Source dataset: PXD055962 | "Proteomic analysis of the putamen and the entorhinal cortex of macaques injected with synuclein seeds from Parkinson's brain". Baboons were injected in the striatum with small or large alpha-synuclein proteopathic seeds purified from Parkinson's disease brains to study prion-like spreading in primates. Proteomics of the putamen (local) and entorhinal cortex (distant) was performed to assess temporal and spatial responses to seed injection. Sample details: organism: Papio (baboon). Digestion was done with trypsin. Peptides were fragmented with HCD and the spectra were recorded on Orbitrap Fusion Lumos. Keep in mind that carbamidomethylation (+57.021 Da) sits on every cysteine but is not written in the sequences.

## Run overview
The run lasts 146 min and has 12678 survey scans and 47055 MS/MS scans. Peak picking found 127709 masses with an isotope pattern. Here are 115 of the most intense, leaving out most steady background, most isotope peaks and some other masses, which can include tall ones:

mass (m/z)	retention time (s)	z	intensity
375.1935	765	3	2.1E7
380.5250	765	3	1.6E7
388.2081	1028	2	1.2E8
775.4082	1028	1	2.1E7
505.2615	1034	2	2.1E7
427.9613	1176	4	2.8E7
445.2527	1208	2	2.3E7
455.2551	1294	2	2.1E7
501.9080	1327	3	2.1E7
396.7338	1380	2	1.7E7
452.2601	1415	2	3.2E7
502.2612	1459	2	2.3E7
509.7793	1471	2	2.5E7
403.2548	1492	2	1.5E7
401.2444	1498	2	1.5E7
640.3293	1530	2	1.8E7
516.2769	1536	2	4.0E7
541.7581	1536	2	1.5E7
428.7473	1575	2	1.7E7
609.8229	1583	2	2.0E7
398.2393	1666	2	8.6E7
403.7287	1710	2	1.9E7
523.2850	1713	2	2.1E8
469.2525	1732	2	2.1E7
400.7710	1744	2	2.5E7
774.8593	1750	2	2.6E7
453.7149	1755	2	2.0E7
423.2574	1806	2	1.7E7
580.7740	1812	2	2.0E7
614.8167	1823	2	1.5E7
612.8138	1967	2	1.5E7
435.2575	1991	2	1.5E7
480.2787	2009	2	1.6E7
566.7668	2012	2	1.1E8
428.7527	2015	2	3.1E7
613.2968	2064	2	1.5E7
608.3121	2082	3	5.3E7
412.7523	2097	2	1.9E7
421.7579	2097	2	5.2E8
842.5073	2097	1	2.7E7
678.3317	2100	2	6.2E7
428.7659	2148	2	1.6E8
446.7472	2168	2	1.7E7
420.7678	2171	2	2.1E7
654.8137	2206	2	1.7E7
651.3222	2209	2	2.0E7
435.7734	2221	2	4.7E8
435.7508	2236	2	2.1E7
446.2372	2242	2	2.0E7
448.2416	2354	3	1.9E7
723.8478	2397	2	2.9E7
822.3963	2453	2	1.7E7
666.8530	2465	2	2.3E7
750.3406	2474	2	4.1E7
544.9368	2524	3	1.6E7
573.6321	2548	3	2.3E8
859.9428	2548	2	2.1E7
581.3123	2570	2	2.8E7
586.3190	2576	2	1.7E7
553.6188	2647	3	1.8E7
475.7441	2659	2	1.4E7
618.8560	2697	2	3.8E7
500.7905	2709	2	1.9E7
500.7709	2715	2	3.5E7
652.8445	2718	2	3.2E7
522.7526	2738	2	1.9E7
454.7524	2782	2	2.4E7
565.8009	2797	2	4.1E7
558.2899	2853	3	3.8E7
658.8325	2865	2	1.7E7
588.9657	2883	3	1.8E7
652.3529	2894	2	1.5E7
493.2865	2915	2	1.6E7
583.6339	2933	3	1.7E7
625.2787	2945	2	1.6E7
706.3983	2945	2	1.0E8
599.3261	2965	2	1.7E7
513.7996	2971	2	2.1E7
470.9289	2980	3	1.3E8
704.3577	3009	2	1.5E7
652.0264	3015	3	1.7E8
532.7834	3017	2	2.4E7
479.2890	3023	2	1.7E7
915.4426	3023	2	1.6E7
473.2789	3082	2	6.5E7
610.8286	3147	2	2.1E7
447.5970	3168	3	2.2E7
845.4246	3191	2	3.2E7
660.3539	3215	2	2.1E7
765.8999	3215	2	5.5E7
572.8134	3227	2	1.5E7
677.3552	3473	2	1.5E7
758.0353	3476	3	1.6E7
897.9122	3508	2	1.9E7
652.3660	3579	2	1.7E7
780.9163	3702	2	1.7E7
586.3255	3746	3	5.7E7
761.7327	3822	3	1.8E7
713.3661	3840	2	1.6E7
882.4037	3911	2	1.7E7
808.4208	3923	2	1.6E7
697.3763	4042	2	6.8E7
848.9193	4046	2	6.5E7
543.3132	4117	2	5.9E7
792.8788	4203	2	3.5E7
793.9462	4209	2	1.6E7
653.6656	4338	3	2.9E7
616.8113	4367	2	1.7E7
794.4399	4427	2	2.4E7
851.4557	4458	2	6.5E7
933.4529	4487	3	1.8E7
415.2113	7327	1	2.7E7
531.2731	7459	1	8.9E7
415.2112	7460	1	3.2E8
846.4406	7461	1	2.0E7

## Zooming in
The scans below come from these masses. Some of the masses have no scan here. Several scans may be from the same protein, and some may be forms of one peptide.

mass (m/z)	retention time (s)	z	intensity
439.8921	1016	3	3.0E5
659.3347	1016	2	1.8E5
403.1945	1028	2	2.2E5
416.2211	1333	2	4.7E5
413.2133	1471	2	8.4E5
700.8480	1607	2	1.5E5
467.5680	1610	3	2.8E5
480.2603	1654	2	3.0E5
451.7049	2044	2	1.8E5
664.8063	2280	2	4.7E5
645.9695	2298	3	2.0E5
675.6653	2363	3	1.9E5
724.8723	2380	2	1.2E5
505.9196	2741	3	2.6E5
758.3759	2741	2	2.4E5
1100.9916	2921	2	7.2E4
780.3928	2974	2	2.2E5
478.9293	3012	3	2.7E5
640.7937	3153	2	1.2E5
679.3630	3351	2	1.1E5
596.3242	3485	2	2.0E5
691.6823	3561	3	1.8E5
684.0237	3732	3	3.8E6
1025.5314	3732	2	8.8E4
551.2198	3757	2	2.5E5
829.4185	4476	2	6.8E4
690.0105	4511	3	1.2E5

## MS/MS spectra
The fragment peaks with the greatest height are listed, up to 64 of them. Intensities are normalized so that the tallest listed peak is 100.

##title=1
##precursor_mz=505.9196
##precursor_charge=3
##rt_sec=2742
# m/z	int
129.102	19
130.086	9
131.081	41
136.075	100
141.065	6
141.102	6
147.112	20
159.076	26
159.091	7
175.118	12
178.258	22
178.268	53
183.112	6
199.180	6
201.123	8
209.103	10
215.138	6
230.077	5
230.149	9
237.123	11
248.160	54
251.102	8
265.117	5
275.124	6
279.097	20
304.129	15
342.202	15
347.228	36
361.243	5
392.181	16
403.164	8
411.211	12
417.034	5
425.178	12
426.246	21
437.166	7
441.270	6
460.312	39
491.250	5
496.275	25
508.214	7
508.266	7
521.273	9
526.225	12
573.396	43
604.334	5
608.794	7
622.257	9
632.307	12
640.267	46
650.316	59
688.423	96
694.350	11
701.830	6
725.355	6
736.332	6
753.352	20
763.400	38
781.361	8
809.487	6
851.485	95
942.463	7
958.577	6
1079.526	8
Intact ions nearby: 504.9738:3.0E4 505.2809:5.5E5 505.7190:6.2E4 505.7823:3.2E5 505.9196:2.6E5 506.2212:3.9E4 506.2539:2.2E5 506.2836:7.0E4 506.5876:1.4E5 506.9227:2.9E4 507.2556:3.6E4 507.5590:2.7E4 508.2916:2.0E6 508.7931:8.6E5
Assignments: 147.112 (y1); 248.160 (y2); 361.243 (y3); 521.273 (y4); 650.316 (y5); 763.400 (y6); 209.103 (b2); 425.178 (b4); 526.225 (b5); 640.267 (b6); 753.352 (b7); 129.102 (y1-H2O); 130.086 (y1-NH3); 230.149 (y2-H2O); 632.307 (y5-H2O); 508.214 (b5-H2O); 622.257 (b6-H2O); 725.355 (a7); 403.164 (int(IEC))
Proposed peptides:
  HATDTNLIECLTK 99%
Probably mixed in: GTYDILVTK (2+), giving 159.076 (b2); 347.228 (y3); 437.166 (b4); 460.312 (y4); 573.396 (y5); 688.423 (y6); 851.485 (y7)

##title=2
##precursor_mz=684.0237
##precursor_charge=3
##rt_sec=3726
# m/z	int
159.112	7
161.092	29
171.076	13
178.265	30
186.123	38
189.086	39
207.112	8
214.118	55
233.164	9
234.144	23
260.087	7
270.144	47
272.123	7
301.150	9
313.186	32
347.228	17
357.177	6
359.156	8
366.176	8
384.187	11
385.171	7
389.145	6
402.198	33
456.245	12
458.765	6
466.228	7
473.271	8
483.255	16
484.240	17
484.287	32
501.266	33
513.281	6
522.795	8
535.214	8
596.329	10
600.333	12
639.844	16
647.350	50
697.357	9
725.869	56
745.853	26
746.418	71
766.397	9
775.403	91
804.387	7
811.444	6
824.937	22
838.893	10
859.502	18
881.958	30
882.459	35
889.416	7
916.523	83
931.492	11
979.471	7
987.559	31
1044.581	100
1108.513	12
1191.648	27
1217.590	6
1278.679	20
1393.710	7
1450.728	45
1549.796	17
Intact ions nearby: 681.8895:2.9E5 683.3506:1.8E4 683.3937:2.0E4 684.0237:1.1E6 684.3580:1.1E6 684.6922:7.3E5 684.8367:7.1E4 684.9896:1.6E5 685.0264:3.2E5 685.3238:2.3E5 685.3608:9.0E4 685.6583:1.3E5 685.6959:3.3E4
Assignments: 234.144 (y2); 347.228 (y3); 484.287 (y4); 647.350 (y5); 746.418 (y6); 859.502 (y7); 916.523 (y8); 458.765 (y8++); 987.559 (y9); 1044.581 (y10); 522.795 (y10++); 1191.648 (y11); 596.329 (y11++); 1278.679 (y12); 639.844 (y12++); 1393.710 (y13); 697.357 (y13++); 1450.728 (y14); 725.869 (y14++); 1549.796 (y15); 775.403 (y15++); 824.937 (y16++); 881.958 (y17++); 931.492 (y18++); 189.086 (b2); 402.198 (b4); 501.266 (b5); 600.333 (b6); 766.397 (y15-H2O++); 171.076 (b2-H2O); 270.144 (b3-H2O); 384.187 (b4-H2O); 385.171 (b4-NH3); 483.255 (b5-H2O); 484.240 (b5-NH3); 161.092 (a2); 473.271 (a5); 186.123 (int(VN-CO)); 214.118 (int(VN)); 260.087 (int(GDS)); 272.123 (int(VGD)); 301.150 (int(SVN)); 313.186 (int(VNV)); 359.156 (int(VGDS)); 513.281 (int(IVYH)); 882.459 (y17++ iso1)
Proposed peptides:
  TSVNVVGDSFGAGIVYHLSK 99%

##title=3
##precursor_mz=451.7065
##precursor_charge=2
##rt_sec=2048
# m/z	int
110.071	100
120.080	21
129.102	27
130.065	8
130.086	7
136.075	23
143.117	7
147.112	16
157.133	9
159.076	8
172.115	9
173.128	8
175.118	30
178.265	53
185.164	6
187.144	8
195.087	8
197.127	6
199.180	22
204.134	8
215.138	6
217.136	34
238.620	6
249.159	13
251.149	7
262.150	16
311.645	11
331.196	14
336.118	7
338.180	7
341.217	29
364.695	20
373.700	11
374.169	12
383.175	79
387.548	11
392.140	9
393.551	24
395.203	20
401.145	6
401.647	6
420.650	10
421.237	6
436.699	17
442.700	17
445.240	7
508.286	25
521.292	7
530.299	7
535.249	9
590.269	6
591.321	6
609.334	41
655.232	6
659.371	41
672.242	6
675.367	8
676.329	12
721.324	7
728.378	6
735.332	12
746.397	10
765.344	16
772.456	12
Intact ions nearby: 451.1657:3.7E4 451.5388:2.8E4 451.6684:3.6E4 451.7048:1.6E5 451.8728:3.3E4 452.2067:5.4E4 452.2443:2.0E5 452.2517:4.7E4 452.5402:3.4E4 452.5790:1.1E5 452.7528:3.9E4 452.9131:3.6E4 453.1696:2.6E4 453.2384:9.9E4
Assignments: no assignments
Proposed peptides: no peptide assigned

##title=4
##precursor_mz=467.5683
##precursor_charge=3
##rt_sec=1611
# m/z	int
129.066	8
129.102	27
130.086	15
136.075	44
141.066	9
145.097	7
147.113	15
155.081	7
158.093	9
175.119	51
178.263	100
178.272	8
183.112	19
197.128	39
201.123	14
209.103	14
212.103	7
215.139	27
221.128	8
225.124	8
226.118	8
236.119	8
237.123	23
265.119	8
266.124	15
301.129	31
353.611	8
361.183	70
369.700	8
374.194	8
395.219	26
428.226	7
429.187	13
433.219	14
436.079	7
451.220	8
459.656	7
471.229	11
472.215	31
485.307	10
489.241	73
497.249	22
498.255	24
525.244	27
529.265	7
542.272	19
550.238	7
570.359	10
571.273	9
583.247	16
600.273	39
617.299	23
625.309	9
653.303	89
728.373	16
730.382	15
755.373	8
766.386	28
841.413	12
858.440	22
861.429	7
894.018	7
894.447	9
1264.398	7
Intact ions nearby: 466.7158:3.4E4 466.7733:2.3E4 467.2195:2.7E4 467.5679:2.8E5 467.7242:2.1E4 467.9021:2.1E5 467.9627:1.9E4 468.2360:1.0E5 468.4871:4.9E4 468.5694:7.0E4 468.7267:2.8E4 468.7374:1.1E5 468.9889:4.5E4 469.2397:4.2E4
Assignments: 175.119 (y1); 361.183 (y3); 489.241 (y4); 617.299 (y5); 730.382 (y6); 858.440 (y7); 498.255 (y8++); 158.093 (y1-NH3); 471.229 (y4-H2O); 472.215 (y4-NH3); 236.119 (y4-H2O++); 600.273 (y5-NH3); 841.413 (y7-NH3); 571.273 (y9-NH3++); 225.124 (b2-H2O); 525.244 (b4-H2O); 653.303 (b5-H2O); 766.386 (b6-H2O); 894.447 (b7-H2O); 215.139 (a2); 266.124 (int(HQ)); 301.129 (int(YH)); 429.187 (int(YHQ)); 542.272 (int(LYHQ)); 136.075 (Y immonium)
Proposed peptides:
  ELYHQLQQGER 99%

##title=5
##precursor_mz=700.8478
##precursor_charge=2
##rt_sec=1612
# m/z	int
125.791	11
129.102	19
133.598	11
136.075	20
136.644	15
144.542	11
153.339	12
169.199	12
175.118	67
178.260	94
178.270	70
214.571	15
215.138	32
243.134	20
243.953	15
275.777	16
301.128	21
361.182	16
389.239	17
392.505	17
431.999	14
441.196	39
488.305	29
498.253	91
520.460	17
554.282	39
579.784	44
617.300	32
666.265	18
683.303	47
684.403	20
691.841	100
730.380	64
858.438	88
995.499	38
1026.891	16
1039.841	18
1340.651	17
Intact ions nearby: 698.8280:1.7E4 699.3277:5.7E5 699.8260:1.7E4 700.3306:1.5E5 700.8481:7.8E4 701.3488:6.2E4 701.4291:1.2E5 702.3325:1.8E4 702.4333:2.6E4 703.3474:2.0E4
Same neutral mass as scan 4, in a different charge state and at about the same time. The peaks in common include that scan's y1, y3, y5, y6, y7 and y8++.
Assignments: 175.118 (y1); 361.182 (y3); 617.300 (y5); 730.380 (y6); 858.438 (y7); 995.499 (y8); 498.253 (y8++); 579.784 (y9++); 243.134 (b2); 215.138 (a2); 691.841 (prec-H2O++); 301.128 (int(YH)); 136.075 (Y immonium)
Proposed peptides:
  ELYHQLQQGER 99%

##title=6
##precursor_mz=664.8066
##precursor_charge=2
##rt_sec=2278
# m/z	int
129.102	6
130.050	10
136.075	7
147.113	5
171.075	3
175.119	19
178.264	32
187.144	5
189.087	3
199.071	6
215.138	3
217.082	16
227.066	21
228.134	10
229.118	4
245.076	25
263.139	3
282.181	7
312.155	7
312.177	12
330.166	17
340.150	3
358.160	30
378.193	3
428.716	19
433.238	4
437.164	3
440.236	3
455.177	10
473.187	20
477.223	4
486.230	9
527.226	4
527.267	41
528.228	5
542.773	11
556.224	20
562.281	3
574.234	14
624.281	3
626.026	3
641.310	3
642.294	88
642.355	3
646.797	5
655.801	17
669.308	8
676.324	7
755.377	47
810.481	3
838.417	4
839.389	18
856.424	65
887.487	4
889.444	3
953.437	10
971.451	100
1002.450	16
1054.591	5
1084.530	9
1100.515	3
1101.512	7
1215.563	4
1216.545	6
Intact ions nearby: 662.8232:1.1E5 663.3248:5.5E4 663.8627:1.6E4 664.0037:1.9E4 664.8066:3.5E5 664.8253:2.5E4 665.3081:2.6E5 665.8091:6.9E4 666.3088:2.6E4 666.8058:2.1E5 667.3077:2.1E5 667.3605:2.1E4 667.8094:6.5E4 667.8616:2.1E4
Assignments: 175.119 (y1); 312.177 (y2); 440.236 (y3); 527.267 (y4); 642.294 (y5); 755.377 (y6); 378.193 (y6++); 856.424 (y7); 428.716 (y7++); 971.451 (y8); 486.230 (y8++); 1084.530 (y9); 542.773 (y9++); 245.076 (b2); 358.160 (b3); 473.187 (b4); 574.234 (b5); 624.281 (y5-H2O); 838.417 (y7-H2O); 953.437 (y8-H2O); 477.223 (y8-H2O++); 227.066 (b2-H2O); 340.150 (b3-H2O); 455.177 (b4-H2O); 556.224 (b5-H2O); 669.308 (b6-H2O); 217.082 (a2); 330.166 (a3); 655.801 (prec-H2O++); 187.144 (int(TI-CO)); 215.138 (int(TI)); 229.118 (int(LD))
Proposed peptides:
  (fo)-SELDTIDSQHR 90%

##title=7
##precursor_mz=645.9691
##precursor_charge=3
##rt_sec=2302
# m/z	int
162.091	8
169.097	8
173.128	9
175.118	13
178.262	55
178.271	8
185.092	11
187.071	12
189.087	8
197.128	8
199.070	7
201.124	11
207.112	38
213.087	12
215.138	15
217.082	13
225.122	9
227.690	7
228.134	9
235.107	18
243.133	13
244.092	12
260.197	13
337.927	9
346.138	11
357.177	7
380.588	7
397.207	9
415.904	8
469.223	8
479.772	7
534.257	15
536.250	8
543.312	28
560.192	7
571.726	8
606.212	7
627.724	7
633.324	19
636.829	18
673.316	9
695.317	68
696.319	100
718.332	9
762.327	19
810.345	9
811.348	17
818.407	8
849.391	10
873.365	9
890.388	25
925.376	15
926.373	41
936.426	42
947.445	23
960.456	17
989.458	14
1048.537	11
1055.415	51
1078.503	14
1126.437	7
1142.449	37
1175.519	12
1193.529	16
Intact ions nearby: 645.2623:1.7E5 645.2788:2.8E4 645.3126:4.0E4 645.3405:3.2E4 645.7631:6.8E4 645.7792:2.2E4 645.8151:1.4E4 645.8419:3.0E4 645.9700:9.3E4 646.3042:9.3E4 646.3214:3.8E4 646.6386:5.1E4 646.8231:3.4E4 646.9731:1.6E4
Assignments: 397.207 (y3); 762.327 (y6); 890.388 (y7); 989.458 (y8); 1175.519 (y10); 534.257 (b4); 633.324 (b5); 818.407 (b7); 947.445 (b8); 873.365 (y7-NH3); 185.092 (b3-H2O++)
Proposed peptides:
  KEEFVQGEVQDSYSYK 99%
Probably mixed in: FSEDDPEYMR (2+), giving 175.118 (y1); 235.107 (b2); 469.223 (y3); 695.317 (y5); 810.345 (y6); 925.376 (y7)

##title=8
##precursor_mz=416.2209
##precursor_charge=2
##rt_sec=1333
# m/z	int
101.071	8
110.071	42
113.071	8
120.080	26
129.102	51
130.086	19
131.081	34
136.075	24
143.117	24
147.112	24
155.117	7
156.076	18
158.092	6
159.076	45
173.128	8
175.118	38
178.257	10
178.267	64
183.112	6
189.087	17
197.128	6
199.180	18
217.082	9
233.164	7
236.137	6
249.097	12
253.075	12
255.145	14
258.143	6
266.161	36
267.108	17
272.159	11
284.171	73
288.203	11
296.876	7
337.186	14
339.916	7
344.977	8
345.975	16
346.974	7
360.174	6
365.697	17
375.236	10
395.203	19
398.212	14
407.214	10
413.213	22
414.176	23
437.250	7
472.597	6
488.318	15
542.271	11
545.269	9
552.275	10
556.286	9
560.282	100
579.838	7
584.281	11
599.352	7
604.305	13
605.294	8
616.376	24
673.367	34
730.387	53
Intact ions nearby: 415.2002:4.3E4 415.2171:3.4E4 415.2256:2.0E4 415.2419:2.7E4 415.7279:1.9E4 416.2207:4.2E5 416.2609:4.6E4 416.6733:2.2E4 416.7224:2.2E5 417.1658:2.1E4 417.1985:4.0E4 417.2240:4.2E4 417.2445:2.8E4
Assignments: 147.112 (y1); 284.171 (y2); 413.213 (y3); 560.282 (y4); 673.367 (y5); 337.186 (y5++); 730.387 (y6); 365.697 (y6++); 159.076 (b2); 272.159 (b3); 129.102 (y1-H2O); 130.086 (y1-NH3); 266.161 (y2-H2O); 395.203 (y3-H2O); 542.271 (y4-H2O); 131.081 (a2); 407.214 (prec-H2O++); 249.097 (int(EH-H2O)); 267.108 (int(EH)); 414.176 (int(FEH)); 110.071 (H immonium); 120.080 (F immonium)
Proposed peptides:
  TGLFEHK 99%

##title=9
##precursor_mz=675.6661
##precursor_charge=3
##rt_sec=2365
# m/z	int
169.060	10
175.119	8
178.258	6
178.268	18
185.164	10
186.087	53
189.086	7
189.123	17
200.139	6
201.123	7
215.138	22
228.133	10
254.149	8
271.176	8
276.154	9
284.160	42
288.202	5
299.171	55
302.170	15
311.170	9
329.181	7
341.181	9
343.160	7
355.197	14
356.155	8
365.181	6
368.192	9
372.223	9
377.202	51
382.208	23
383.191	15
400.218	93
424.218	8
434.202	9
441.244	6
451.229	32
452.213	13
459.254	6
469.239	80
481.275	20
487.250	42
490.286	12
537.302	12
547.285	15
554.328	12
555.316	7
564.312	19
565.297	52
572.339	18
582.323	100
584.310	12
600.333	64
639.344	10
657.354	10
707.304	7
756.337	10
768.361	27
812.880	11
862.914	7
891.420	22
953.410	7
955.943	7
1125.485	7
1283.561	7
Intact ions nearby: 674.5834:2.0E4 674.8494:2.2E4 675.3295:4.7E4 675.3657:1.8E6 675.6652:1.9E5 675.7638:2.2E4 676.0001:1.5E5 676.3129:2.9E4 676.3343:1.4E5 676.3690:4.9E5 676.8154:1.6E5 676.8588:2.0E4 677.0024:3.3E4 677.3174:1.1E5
Assignments: 175.119 (y1); 768.361 (y6); 1125.485 (y9); 1283.561 (y11); 756.337 (y13++); 812.880 (y14++); 189.086 (b2); 302.170 (b3); 284.160 (b3-H2O)
Proposed peptides:
  TSLVIVESADNQPETHER 90%

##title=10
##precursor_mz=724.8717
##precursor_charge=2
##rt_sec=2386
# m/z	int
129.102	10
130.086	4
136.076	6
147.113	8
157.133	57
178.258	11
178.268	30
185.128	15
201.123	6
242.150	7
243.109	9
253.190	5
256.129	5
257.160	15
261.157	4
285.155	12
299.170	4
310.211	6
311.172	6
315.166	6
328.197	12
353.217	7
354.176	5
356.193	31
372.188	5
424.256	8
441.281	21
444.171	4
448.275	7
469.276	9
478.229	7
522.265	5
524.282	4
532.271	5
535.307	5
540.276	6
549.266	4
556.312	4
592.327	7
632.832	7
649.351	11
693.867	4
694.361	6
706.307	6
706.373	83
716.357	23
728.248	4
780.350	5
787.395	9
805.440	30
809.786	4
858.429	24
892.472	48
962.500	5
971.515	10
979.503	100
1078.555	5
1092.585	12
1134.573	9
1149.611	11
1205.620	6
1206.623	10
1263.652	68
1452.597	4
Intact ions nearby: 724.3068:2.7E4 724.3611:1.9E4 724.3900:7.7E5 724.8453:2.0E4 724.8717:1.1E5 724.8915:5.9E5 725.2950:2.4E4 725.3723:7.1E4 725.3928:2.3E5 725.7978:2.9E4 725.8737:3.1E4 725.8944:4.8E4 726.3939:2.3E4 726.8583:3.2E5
Assignments: 147.113 (y1); 716.357 (y8); 787.395 (y9); 858.429 (y10); 971.515 (y11); 1134.573 (y12); 1205.620 (y13); 315.166 (b4); 478.229 (b5); 129.102 (y1-H2O); 130.086 (y1-NH3); 136.076 (Y immonium)
Proposed peptides:
  SGVAYIAAPAGSAADK 90%
Probably mixed in: AIGGGLSSVGGGSSTIK (2+), giving 185.128 (b2); 242.150 (b3); 299.170 (b4); 356.193 (b5); 448.275 (y4); 469.276 (b6); 535.307 (y5); 556.312 (b7); 592.327 (y6); 649.351 (y7); 706.373 (y8); 805.440 (y9); 892.472 (y10); 979.503 (y11); 1092.585 (y12); 1149.611 (y13); 1263.652 (y15)

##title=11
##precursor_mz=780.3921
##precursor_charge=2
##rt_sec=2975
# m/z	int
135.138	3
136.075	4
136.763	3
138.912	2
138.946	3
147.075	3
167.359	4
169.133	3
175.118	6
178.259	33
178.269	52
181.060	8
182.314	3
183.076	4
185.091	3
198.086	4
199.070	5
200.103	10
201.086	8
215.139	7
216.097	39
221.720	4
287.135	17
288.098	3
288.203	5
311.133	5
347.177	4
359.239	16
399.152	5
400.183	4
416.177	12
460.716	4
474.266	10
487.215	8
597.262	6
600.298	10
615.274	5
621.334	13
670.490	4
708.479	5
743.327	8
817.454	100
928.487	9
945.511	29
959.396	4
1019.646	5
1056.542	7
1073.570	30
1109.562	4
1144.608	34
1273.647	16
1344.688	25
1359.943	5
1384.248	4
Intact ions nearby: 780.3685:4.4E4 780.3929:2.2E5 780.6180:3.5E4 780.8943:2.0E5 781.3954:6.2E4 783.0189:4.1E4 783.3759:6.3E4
Assignments: 175.118 (y1); 288.203 (y2); 359.239 (y3); 474.266 (y4); 621.334 (y5); 817.454 (y7); 945.511 (y8); 1073.570 (y9); 1144.608 (y10); 1273.647 (y11); 1344.688 (y12); 216.097 (b2); 287.135 (b3); 416.177 (b4); 487.215 (b5); 615.274 (b6); 743.327 (b7); 928.487 (y8-NH3); 1056.542 (y9-NH3); 198.086 (b2-H2O); 199.070 (b2-NH3); 399.152 (b4-NH3); 597.262 (b6-H2O); 183.076 (int(AE-H2O)); 200.103 (int(QA)); 201.086 (int(AE)); 400.183 (int(QAEA))
Proposed peptides:
  SQAEAQQPVFDALR 99%

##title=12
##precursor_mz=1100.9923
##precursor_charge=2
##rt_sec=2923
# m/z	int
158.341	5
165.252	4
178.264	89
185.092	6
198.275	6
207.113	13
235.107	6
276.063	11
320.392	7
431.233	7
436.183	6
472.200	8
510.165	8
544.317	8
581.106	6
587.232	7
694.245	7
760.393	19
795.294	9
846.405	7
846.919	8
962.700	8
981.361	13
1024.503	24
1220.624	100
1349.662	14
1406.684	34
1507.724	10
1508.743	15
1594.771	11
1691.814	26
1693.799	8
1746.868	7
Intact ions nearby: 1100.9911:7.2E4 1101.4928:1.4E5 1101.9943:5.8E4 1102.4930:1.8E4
Assignments: 431.233 (y3); 544.317 (y4); 760.393 (y6); 1024.503 (y8); 1220.624 (y10); 1349.662 (y11); 1406.684 (y12); 1507.724 (y13); 1594.771 (y14); 1691.814 (y15); 846.405 (y15++); 235.107 (b2); 510.165 (b4); 694.245 (b6); 795.294 (b7); 981.361 (b9); 207.113 (a2); 185.092 (int(PS)); 276.063 (int(CD)); 472.200 (int(PSTGE))
Proposed peptides:
  AYCDPSTGEPVTYSELQQR 99%

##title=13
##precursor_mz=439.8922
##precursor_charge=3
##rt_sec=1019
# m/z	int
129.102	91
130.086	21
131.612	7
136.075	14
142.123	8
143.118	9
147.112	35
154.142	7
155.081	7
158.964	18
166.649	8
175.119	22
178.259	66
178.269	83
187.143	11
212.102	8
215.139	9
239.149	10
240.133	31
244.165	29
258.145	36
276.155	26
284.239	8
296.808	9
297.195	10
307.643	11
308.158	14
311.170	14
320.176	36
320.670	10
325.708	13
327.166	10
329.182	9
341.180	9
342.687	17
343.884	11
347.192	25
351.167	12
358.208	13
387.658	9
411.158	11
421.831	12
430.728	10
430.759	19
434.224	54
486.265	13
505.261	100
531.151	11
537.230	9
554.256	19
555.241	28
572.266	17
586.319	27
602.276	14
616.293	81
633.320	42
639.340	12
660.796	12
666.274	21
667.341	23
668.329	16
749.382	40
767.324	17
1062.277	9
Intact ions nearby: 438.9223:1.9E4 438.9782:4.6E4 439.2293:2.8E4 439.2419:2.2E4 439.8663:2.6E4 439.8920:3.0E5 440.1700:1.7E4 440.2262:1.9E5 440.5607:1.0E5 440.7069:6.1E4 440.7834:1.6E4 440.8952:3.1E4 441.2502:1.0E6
Assignments: 147.112 (y1); 276.155 (y2); 347.192 (y3); 434.224 (y4); 505.261 (y5); 633.320 (y6); 572.266 (b5); 129.102 (y1-H2O); 130.086 (y1-NH3); 258.145 (y2-H2O); 329.182 (y3-H2O); 616.293 (y6-NH3); 308.158 (y6-H2O++); 239.149 (b2-H2O); 240.133 (b2-NH3); 554.256 (b5-H2O); 555.241 (b5-NH3); 667.341 (b6-H2O); 668.329 (b6-NH3); 358.208 (a3)
Proposed peptides:
  QKEEGLQASAEK 99%

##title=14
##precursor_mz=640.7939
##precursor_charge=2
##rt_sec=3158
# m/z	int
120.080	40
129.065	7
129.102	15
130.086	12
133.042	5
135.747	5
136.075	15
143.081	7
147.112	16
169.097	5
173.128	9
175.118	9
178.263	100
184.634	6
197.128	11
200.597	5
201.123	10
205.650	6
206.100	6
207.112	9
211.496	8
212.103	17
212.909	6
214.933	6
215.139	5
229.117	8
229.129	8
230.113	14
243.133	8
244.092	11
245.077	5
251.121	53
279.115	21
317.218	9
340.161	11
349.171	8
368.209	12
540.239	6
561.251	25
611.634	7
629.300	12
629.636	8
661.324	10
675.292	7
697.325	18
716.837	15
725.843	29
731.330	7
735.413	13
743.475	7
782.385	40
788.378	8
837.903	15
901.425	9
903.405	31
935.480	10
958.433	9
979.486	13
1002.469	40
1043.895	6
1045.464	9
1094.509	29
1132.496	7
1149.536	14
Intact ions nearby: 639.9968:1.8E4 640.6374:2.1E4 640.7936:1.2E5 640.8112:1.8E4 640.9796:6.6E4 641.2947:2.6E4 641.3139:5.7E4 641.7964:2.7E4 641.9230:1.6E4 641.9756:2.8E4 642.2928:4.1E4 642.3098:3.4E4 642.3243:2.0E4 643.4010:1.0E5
Assignments: 147.112 (y1); 349.171 (y3); 561.251 (y5); 675.292 (y6); 788.378 (y7); 903.405 (y8); 1002.469 (y9); 1149.536 (y10); 279.115 (b2); 129.102 (y1-H2O); 130.086 (y1-NH3); 251.121 (a2); 120.080 (F immonium)
Proposed peptides:
  MFVDLNPDSDK 99%
Probably mixed in: AGTQIENIDEDFRDGLK (3+), giving 129.065 (b2); 230.113 (b3); 317.218 (y3); 735.413 (y6); 979.486 (y8); 1094.509 (y9)

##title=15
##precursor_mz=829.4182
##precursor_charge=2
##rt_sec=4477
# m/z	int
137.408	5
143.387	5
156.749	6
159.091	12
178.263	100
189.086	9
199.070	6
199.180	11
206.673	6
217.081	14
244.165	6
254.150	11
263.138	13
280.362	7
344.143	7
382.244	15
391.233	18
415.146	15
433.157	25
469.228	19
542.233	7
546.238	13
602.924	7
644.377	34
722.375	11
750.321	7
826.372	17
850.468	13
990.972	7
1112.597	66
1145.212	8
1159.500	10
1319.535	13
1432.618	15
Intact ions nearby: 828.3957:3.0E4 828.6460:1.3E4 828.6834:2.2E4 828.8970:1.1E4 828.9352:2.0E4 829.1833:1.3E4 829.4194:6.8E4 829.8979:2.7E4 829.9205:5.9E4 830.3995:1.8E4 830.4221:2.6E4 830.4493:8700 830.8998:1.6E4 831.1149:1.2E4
Assignments: 263.138 (y2); 391.233 (y3); 644.377 (y6); 1112.597 (y10); 217.081 (b2); 433.157 (b4); 546.238 (b5); 199.070 (b2-H2O); 415.146 (b4-H2O); 189.086 (a2); 254.150 (int(PGV)); 382.244 (int(PGVK)); 469.228 (int(LPEE))
Proposed peptides:
  DTTDLPEELPGVKPF 90%

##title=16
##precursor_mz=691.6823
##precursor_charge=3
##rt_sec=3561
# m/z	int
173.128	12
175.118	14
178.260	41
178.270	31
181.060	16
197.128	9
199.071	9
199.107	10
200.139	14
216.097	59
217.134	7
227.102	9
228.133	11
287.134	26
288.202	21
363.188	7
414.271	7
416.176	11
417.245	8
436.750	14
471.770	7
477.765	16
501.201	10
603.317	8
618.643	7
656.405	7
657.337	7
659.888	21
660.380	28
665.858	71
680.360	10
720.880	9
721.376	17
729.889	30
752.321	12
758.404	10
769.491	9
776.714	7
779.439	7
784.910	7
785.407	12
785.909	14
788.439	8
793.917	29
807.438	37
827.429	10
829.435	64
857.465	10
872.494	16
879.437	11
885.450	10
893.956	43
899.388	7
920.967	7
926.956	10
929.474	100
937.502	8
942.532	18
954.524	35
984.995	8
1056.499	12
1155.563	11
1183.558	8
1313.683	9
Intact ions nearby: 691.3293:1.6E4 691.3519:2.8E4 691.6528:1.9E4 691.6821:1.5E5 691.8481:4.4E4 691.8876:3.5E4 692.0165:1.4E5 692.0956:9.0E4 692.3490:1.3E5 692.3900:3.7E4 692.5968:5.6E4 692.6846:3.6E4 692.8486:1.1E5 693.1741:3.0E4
Relative to scan 11, this peptide measures about 513.26 Da heavier. Shared peaks include that scan's b2, b3, b4, y1 and y2. Shifted by that mass: that scan's y3 to 872.494 (y7 here).
Assignments: 175.118 (y1); 288.202 (y2); 417.245 (y3); 872.494 (y7); 436.750 (y7++); 665.858 (y11++); 729.889 (y12++); 793.917 (y13++); 829.435 (y14++); 893.956 (y15++); 929.474 (y16++); 216.097 (b2); 287.134 (b3); 416.176 (b4); 1313.683 (y11-NH3); 720.880 (y12-H2O++); 721.376 (y12-NH3++); 784.910 (y13-H2O++); 785.407 (y13-NH3++); 885.450 (y15-NH3++); 920.967 (y16-NH3++); 984.995 (y17-NH3++); 199.071 (b2-NH3); 197.128 (int(PV)); 785.909 (y13-NH3++ iso1)
Proposed peptides:
  SQAEAQQPVFDALRDELR 99%

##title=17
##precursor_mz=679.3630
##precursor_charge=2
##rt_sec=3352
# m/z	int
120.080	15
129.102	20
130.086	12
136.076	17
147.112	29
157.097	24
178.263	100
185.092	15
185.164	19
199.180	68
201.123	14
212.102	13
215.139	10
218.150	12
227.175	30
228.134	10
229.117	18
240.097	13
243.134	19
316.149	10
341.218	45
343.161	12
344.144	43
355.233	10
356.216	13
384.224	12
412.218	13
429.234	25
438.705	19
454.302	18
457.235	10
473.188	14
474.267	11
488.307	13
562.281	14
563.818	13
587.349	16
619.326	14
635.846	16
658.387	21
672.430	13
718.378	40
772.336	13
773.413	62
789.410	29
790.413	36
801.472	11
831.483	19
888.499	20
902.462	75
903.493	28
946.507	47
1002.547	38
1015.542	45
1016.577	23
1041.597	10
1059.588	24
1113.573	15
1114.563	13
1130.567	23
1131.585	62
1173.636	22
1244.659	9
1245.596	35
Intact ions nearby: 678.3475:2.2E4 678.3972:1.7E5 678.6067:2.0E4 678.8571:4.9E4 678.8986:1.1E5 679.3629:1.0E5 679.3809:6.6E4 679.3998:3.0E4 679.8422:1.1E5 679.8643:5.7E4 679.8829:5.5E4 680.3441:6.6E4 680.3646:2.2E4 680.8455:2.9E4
Assignments: 147.112 (y1); 619.326 (y5); 831.483 (y7); 946.507 (y8); 1059.588 (y9); 1173.636 (y10); 635.846 (y11++); 185.092 (b2); 412.218 (b4); 129.102 (y1-H2O); 130.086 (y1-NH3); 157.097 (a2); 384.224 (a4)
Proposed peptides:
  SPNLDLVETEIK 99%

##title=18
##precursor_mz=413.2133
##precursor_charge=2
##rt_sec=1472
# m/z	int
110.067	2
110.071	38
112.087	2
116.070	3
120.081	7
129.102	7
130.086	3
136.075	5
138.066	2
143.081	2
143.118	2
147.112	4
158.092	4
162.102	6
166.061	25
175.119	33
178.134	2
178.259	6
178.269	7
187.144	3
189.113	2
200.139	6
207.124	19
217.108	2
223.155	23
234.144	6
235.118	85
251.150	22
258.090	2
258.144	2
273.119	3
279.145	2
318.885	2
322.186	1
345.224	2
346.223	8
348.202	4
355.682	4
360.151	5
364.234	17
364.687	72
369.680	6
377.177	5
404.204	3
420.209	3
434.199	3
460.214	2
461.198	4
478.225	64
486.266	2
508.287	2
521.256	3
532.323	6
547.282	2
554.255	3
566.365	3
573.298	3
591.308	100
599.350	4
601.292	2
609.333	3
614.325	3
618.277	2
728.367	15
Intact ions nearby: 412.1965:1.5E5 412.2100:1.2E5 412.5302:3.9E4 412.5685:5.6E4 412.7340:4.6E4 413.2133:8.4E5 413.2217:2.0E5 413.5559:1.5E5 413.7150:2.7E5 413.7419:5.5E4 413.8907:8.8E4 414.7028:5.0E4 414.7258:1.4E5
Assignments: 175.119 (y1); 377.177 (y3); 478.225 (y4); 591.308 (y5); 728.367 (y6); 364.687 (y6++); 235.118 (b2); 348.202 (b3); 158.092 (y1-NH3); 273.119 (y2-NH3); 360.151 (y3-NH3); 460.214 (y4-H2O); 461.198 (y4-NH3); 573.298 (y5-H2O); 355.682 (y6-H2O++); 217.108 (b2-H2O); 207.124 (a2); 404.204 (prec-H2O++); 223.155 (int(HI-CO)); 251.150 (int(HI)); 110.071 (H immonium); 112.087 (R-NH3 immonium)
Proposed peptides:
  PHITSDR 99%

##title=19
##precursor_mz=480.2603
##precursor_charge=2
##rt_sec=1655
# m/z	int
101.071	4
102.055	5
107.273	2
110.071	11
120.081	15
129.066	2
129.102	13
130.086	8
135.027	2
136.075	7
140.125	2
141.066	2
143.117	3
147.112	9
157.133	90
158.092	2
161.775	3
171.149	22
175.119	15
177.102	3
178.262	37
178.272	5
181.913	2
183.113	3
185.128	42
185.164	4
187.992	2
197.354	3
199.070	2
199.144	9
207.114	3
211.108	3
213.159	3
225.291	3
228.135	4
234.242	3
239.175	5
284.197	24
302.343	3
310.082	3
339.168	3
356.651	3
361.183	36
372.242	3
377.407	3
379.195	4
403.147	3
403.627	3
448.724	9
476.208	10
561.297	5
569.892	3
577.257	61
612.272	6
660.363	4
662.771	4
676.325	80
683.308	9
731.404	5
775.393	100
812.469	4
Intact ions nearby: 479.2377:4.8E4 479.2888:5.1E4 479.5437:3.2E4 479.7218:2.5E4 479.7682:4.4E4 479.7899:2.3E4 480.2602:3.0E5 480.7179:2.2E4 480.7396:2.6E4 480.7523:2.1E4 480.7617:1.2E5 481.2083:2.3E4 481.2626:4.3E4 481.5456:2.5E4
Assignments: 175.119 (y1); 361.183 (y3); 476.208 (y4); 577.257 (y5); 676.325 (y6); 775.393 (y7); 185.128 (b2); 284.197 (b3); 158.092 (y1-NH3); 379.195 (y7-H2O++); 157.133 (a2); 171.149 (int(VV-CO)); 185.164 (int(IV-CO)); 199.144 (int(VV)); 213.159 (int(IV)); 403.147 (int(TDGE)); 102.055 (E immonium)
Proposed peptides:
  AIVVTDGER 99%

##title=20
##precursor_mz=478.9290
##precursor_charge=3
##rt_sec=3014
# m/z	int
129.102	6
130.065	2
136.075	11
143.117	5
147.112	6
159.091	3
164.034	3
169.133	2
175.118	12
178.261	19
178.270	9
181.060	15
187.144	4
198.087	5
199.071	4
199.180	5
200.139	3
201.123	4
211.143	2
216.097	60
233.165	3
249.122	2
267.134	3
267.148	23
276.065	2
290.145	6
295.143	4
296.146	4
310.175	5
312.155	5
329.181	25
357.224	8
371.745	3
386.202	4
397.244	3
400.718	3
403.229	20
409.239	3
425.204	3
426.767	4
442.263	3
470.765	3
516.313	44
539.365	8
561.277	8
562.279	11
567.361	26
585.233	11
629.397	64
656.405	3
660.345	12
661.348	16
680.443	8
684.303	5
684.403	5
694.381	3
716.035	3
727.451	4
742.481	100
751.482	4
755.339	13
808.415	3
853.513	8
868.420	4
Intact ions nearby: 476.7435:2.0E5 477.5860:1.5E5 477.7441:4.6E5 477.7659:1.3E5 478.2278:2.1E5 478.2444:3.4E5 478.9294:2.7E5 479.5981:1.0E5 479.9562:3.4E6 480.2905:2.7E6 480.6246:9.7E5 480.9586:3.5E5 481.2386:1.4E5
Assignments: 147.112 (y1); 310.175 (y2); 425.204 (y3); 585.233 (y4); 684.303 (y5); 755.339 (y6); 868.420 (y7); 357.224 (b3); 567.361 (b5); 680.443 (b6); 751.482 (b7); 129.102 (y1-H2O); 539.365 (a5); 136.075 (Y immonium)
Proposed peptides:
  SRLPLLAVCDYK 99%
Probably mixed in: SQLLILDR (2+), giving 175.118 (y1); 216.097 (b2); 290.145 (y2); 329.181 (b3); 403.229 (y3); 442.263 (b4); 516.313 (y4); 629.397 (y5); 742.481 (y6)

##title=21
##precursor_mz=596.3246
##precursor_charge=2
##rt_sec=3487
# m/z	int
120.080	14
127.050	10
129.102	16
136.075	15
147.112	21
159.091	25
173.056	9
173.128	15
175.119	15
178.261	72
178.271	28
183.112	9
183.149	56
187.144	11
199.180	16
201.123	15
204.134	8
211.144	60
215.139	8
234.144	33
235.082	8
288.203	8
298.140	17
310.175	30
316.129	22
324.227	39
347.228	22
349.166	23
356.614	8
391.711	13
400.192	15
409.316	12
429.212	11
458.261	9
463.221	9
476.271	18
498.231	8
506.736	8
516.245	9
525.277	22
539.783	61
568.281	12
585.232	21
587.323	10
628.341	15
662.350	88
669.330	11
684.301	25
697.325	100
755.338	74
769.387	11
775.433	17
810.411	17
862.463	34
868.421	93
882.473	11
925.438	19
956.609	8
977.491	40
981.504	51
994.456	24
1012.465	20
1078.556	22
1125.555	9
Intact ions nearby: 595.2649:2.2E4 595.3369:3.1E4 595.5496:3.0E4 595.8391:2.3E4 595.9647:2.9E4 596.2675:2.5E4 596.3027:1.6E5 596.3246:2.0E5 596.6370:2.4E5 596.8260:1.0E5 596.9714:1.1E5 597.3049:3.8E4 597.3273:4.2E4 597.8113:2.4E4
Against scan 20, the neutral mass is about 243.13 Da lighter. The peaks in common include scan 20's y1, y2, y4, y5, y6 and y7. Moved by the same mass: scan 20's b5 to 324.227 (b3 here).
Assignments: 147.112 (y1); 310.175 (y2); 585.232 (y4); 684.301 (y5); 755.338 (y6); 868.421 (y7); 981.504 (y8); 1078.556 (y9); 539.783 (y9++); 211.144 (b2); 324.227 (b3); 882.473 (b8); 129.102 (y1-H2O); 183.149 (a2); 587.323 (prec-H2O++); 136.075 (Y immonium)
Proposed peptides:
  LPLLAVCDYK 99%

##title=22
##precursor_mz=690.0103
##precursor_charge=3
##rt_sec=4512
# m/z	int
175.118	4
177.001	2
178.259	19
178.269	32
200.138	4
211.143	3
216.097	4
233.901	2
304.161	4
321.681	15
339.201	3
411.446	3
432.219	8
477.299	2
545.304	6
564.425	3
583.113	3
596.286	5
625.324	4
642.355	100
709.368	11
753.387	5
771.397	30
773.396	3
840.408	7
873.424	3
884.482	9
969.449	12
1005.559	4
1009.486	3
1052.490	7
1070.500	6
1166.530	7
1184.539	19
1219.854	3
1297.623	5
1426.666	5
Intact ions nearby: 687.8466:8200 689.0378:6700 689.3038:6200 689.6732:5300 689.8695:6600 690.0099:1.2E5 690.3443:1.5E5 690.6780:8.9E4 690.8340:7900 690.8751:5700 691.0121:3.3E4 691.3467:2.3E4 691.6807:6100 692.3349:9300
Assignments: 175.118 (y1); 304.161 (y2); 432.219 (y3); 545.304 (y4); 642.355 (y5); 321.681 (y5++); 771.397 (y6); 884.482 (y7); 596.286 (b5); 709.368 (b6); 840.408 (b7); 969.449 (b8); 1070.500 (b9); 1184.539 (b10); 1297.623 (b11); 1426.666 (b12); 625.324 (y5-NH3); 753.387 (y6-H2O); 1052.490 (b9-H2O); 1166.530 (b10-H2O); 211.143 (int(PL)); 216.097 (int(TN)); 339.201 (int(PLQ))
Proposed peptides:
  MDIVHLMETNIEPLQER 99%

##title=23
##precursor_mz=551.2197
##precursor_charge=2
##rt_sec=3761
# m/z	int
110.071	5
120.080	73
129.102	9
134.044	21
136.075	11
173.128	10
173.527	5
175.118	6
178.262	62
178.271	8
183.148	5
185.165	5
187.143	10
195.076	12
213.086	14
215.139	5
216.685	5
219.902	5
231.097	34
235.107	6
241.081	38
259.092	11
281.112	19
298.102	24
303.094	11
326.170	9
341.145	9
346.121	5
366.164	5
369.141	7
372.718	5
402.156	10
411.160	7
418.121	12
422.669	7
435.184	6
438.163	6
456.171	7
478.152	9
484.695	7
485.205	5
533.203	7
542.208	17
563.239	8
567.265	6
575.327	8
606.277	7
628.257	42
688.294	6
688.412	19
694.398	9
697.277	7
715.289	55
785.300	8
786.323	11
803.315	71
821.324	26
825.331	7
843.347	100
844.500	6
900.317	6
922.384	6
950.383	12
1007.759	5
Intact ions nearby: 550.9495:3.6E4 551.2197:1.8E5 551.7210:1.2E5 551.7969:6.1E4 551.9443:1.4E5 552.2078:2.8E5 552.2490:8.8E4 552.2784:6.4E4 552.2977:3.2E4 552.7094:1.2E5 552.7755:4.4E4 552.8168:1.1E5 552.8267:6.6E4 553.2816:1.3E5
Assignments: 843.347 (y7); 259.092 (b2); 825.331 (y7-H2O); 241.081 (b2-H2O); 231.097 (a2); 542.208 (prec-H2O++); 110.071 (H immonium)
Proposed peptides:
  EEMDHAPLC 60%

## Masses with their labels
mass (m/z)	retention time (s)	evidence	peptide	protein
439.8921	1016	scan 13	QKEEGLQASAEK	ANK2
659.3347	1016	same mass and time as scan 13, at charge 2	QKEEGLQASAEK	ANK2
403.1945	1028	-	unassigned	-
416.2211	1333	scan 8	TGLFEHK	ANK2
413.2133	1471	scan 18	PHITSDR	CRMP1
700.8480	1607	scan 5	ELYHQLQQGER	PLEC
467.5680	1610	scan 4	ELYHQLQQGER	PLEC
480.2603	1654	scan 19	AIVVTDGER	ME1
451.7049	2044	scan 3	unassigned	-
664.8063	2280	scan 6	(fo)-SELDTIDSQHR	SLC1A2
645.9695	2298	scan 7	KEEFVQGEVQDSYSYK	SLC17A6
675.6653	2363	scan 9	TSLVIVESADNQPETHER	ANK2
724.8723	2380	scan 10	SGVAYIAAPAGSAADK	ATIC
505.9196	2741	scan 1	HATDTNLIECLTK	ANK2
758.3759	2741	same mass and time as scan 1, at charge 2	HATDTNLIECLTK	ANK2
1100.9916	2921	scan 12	AYCDPSTGEPVTYSELQQR	PLEC
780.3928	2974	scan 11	SQAEAQQPVFDALR	PLEC
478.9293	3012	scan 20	SRLPLLAVCDYK	PLEC
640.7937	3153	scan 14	MFVDLNPDSDK	GNAQ
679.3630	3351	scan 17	SPNLDLVETEIK	RAB3GAP2
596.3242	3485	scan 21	LPLLAVCDYK	PLEC
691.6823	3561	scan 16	SQAEAQQPVFDALRDELR	PLEC
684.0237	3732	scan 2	TSVNVVGDSFGAGIVYHLSK	SLC1A2
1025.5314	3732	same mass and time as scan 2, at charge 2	TSVNVVGDSFGAGIVYHLSK	SLC1A2
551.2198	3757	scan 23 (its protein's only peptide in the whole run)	EEMDHAPLC (uncertain)	Tropomyosin 3 (A0A2I3MXA4), if the peptide is right (rests on one peptide)
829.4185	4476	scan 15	DTTDLPEELPGVKPF	MMUT
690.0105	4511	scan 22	MDIVHLMETNIEPLQER	ANK2

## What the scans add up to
- Scans 1, 8, 9, 13 and 22: 5 peptides of Ankyrin 2 (ANK2, A0A2I3MZ30, Papio anubis). These scans cover residues 1722-1733, 2016-2022, 3635-3647, 3651-3667 and 3852-3869 of its 4144 residues.
- Scans 2 and 6: 2 peptides of Amino acid transporter (SLC1A2, A0A2I3LZQ5, Papio anubis). These scans cover residues 479-509 of its 574 residues.
- Scans 4, 5, 11, 12, 16, 20 and 21: 6 peptides of Plectin (PLEC, A0A8I5N612, Papio anubis). These scans cover residues 880-891, 1256-1273, 3114-3124 and 3299-3317 of its 4666 residues.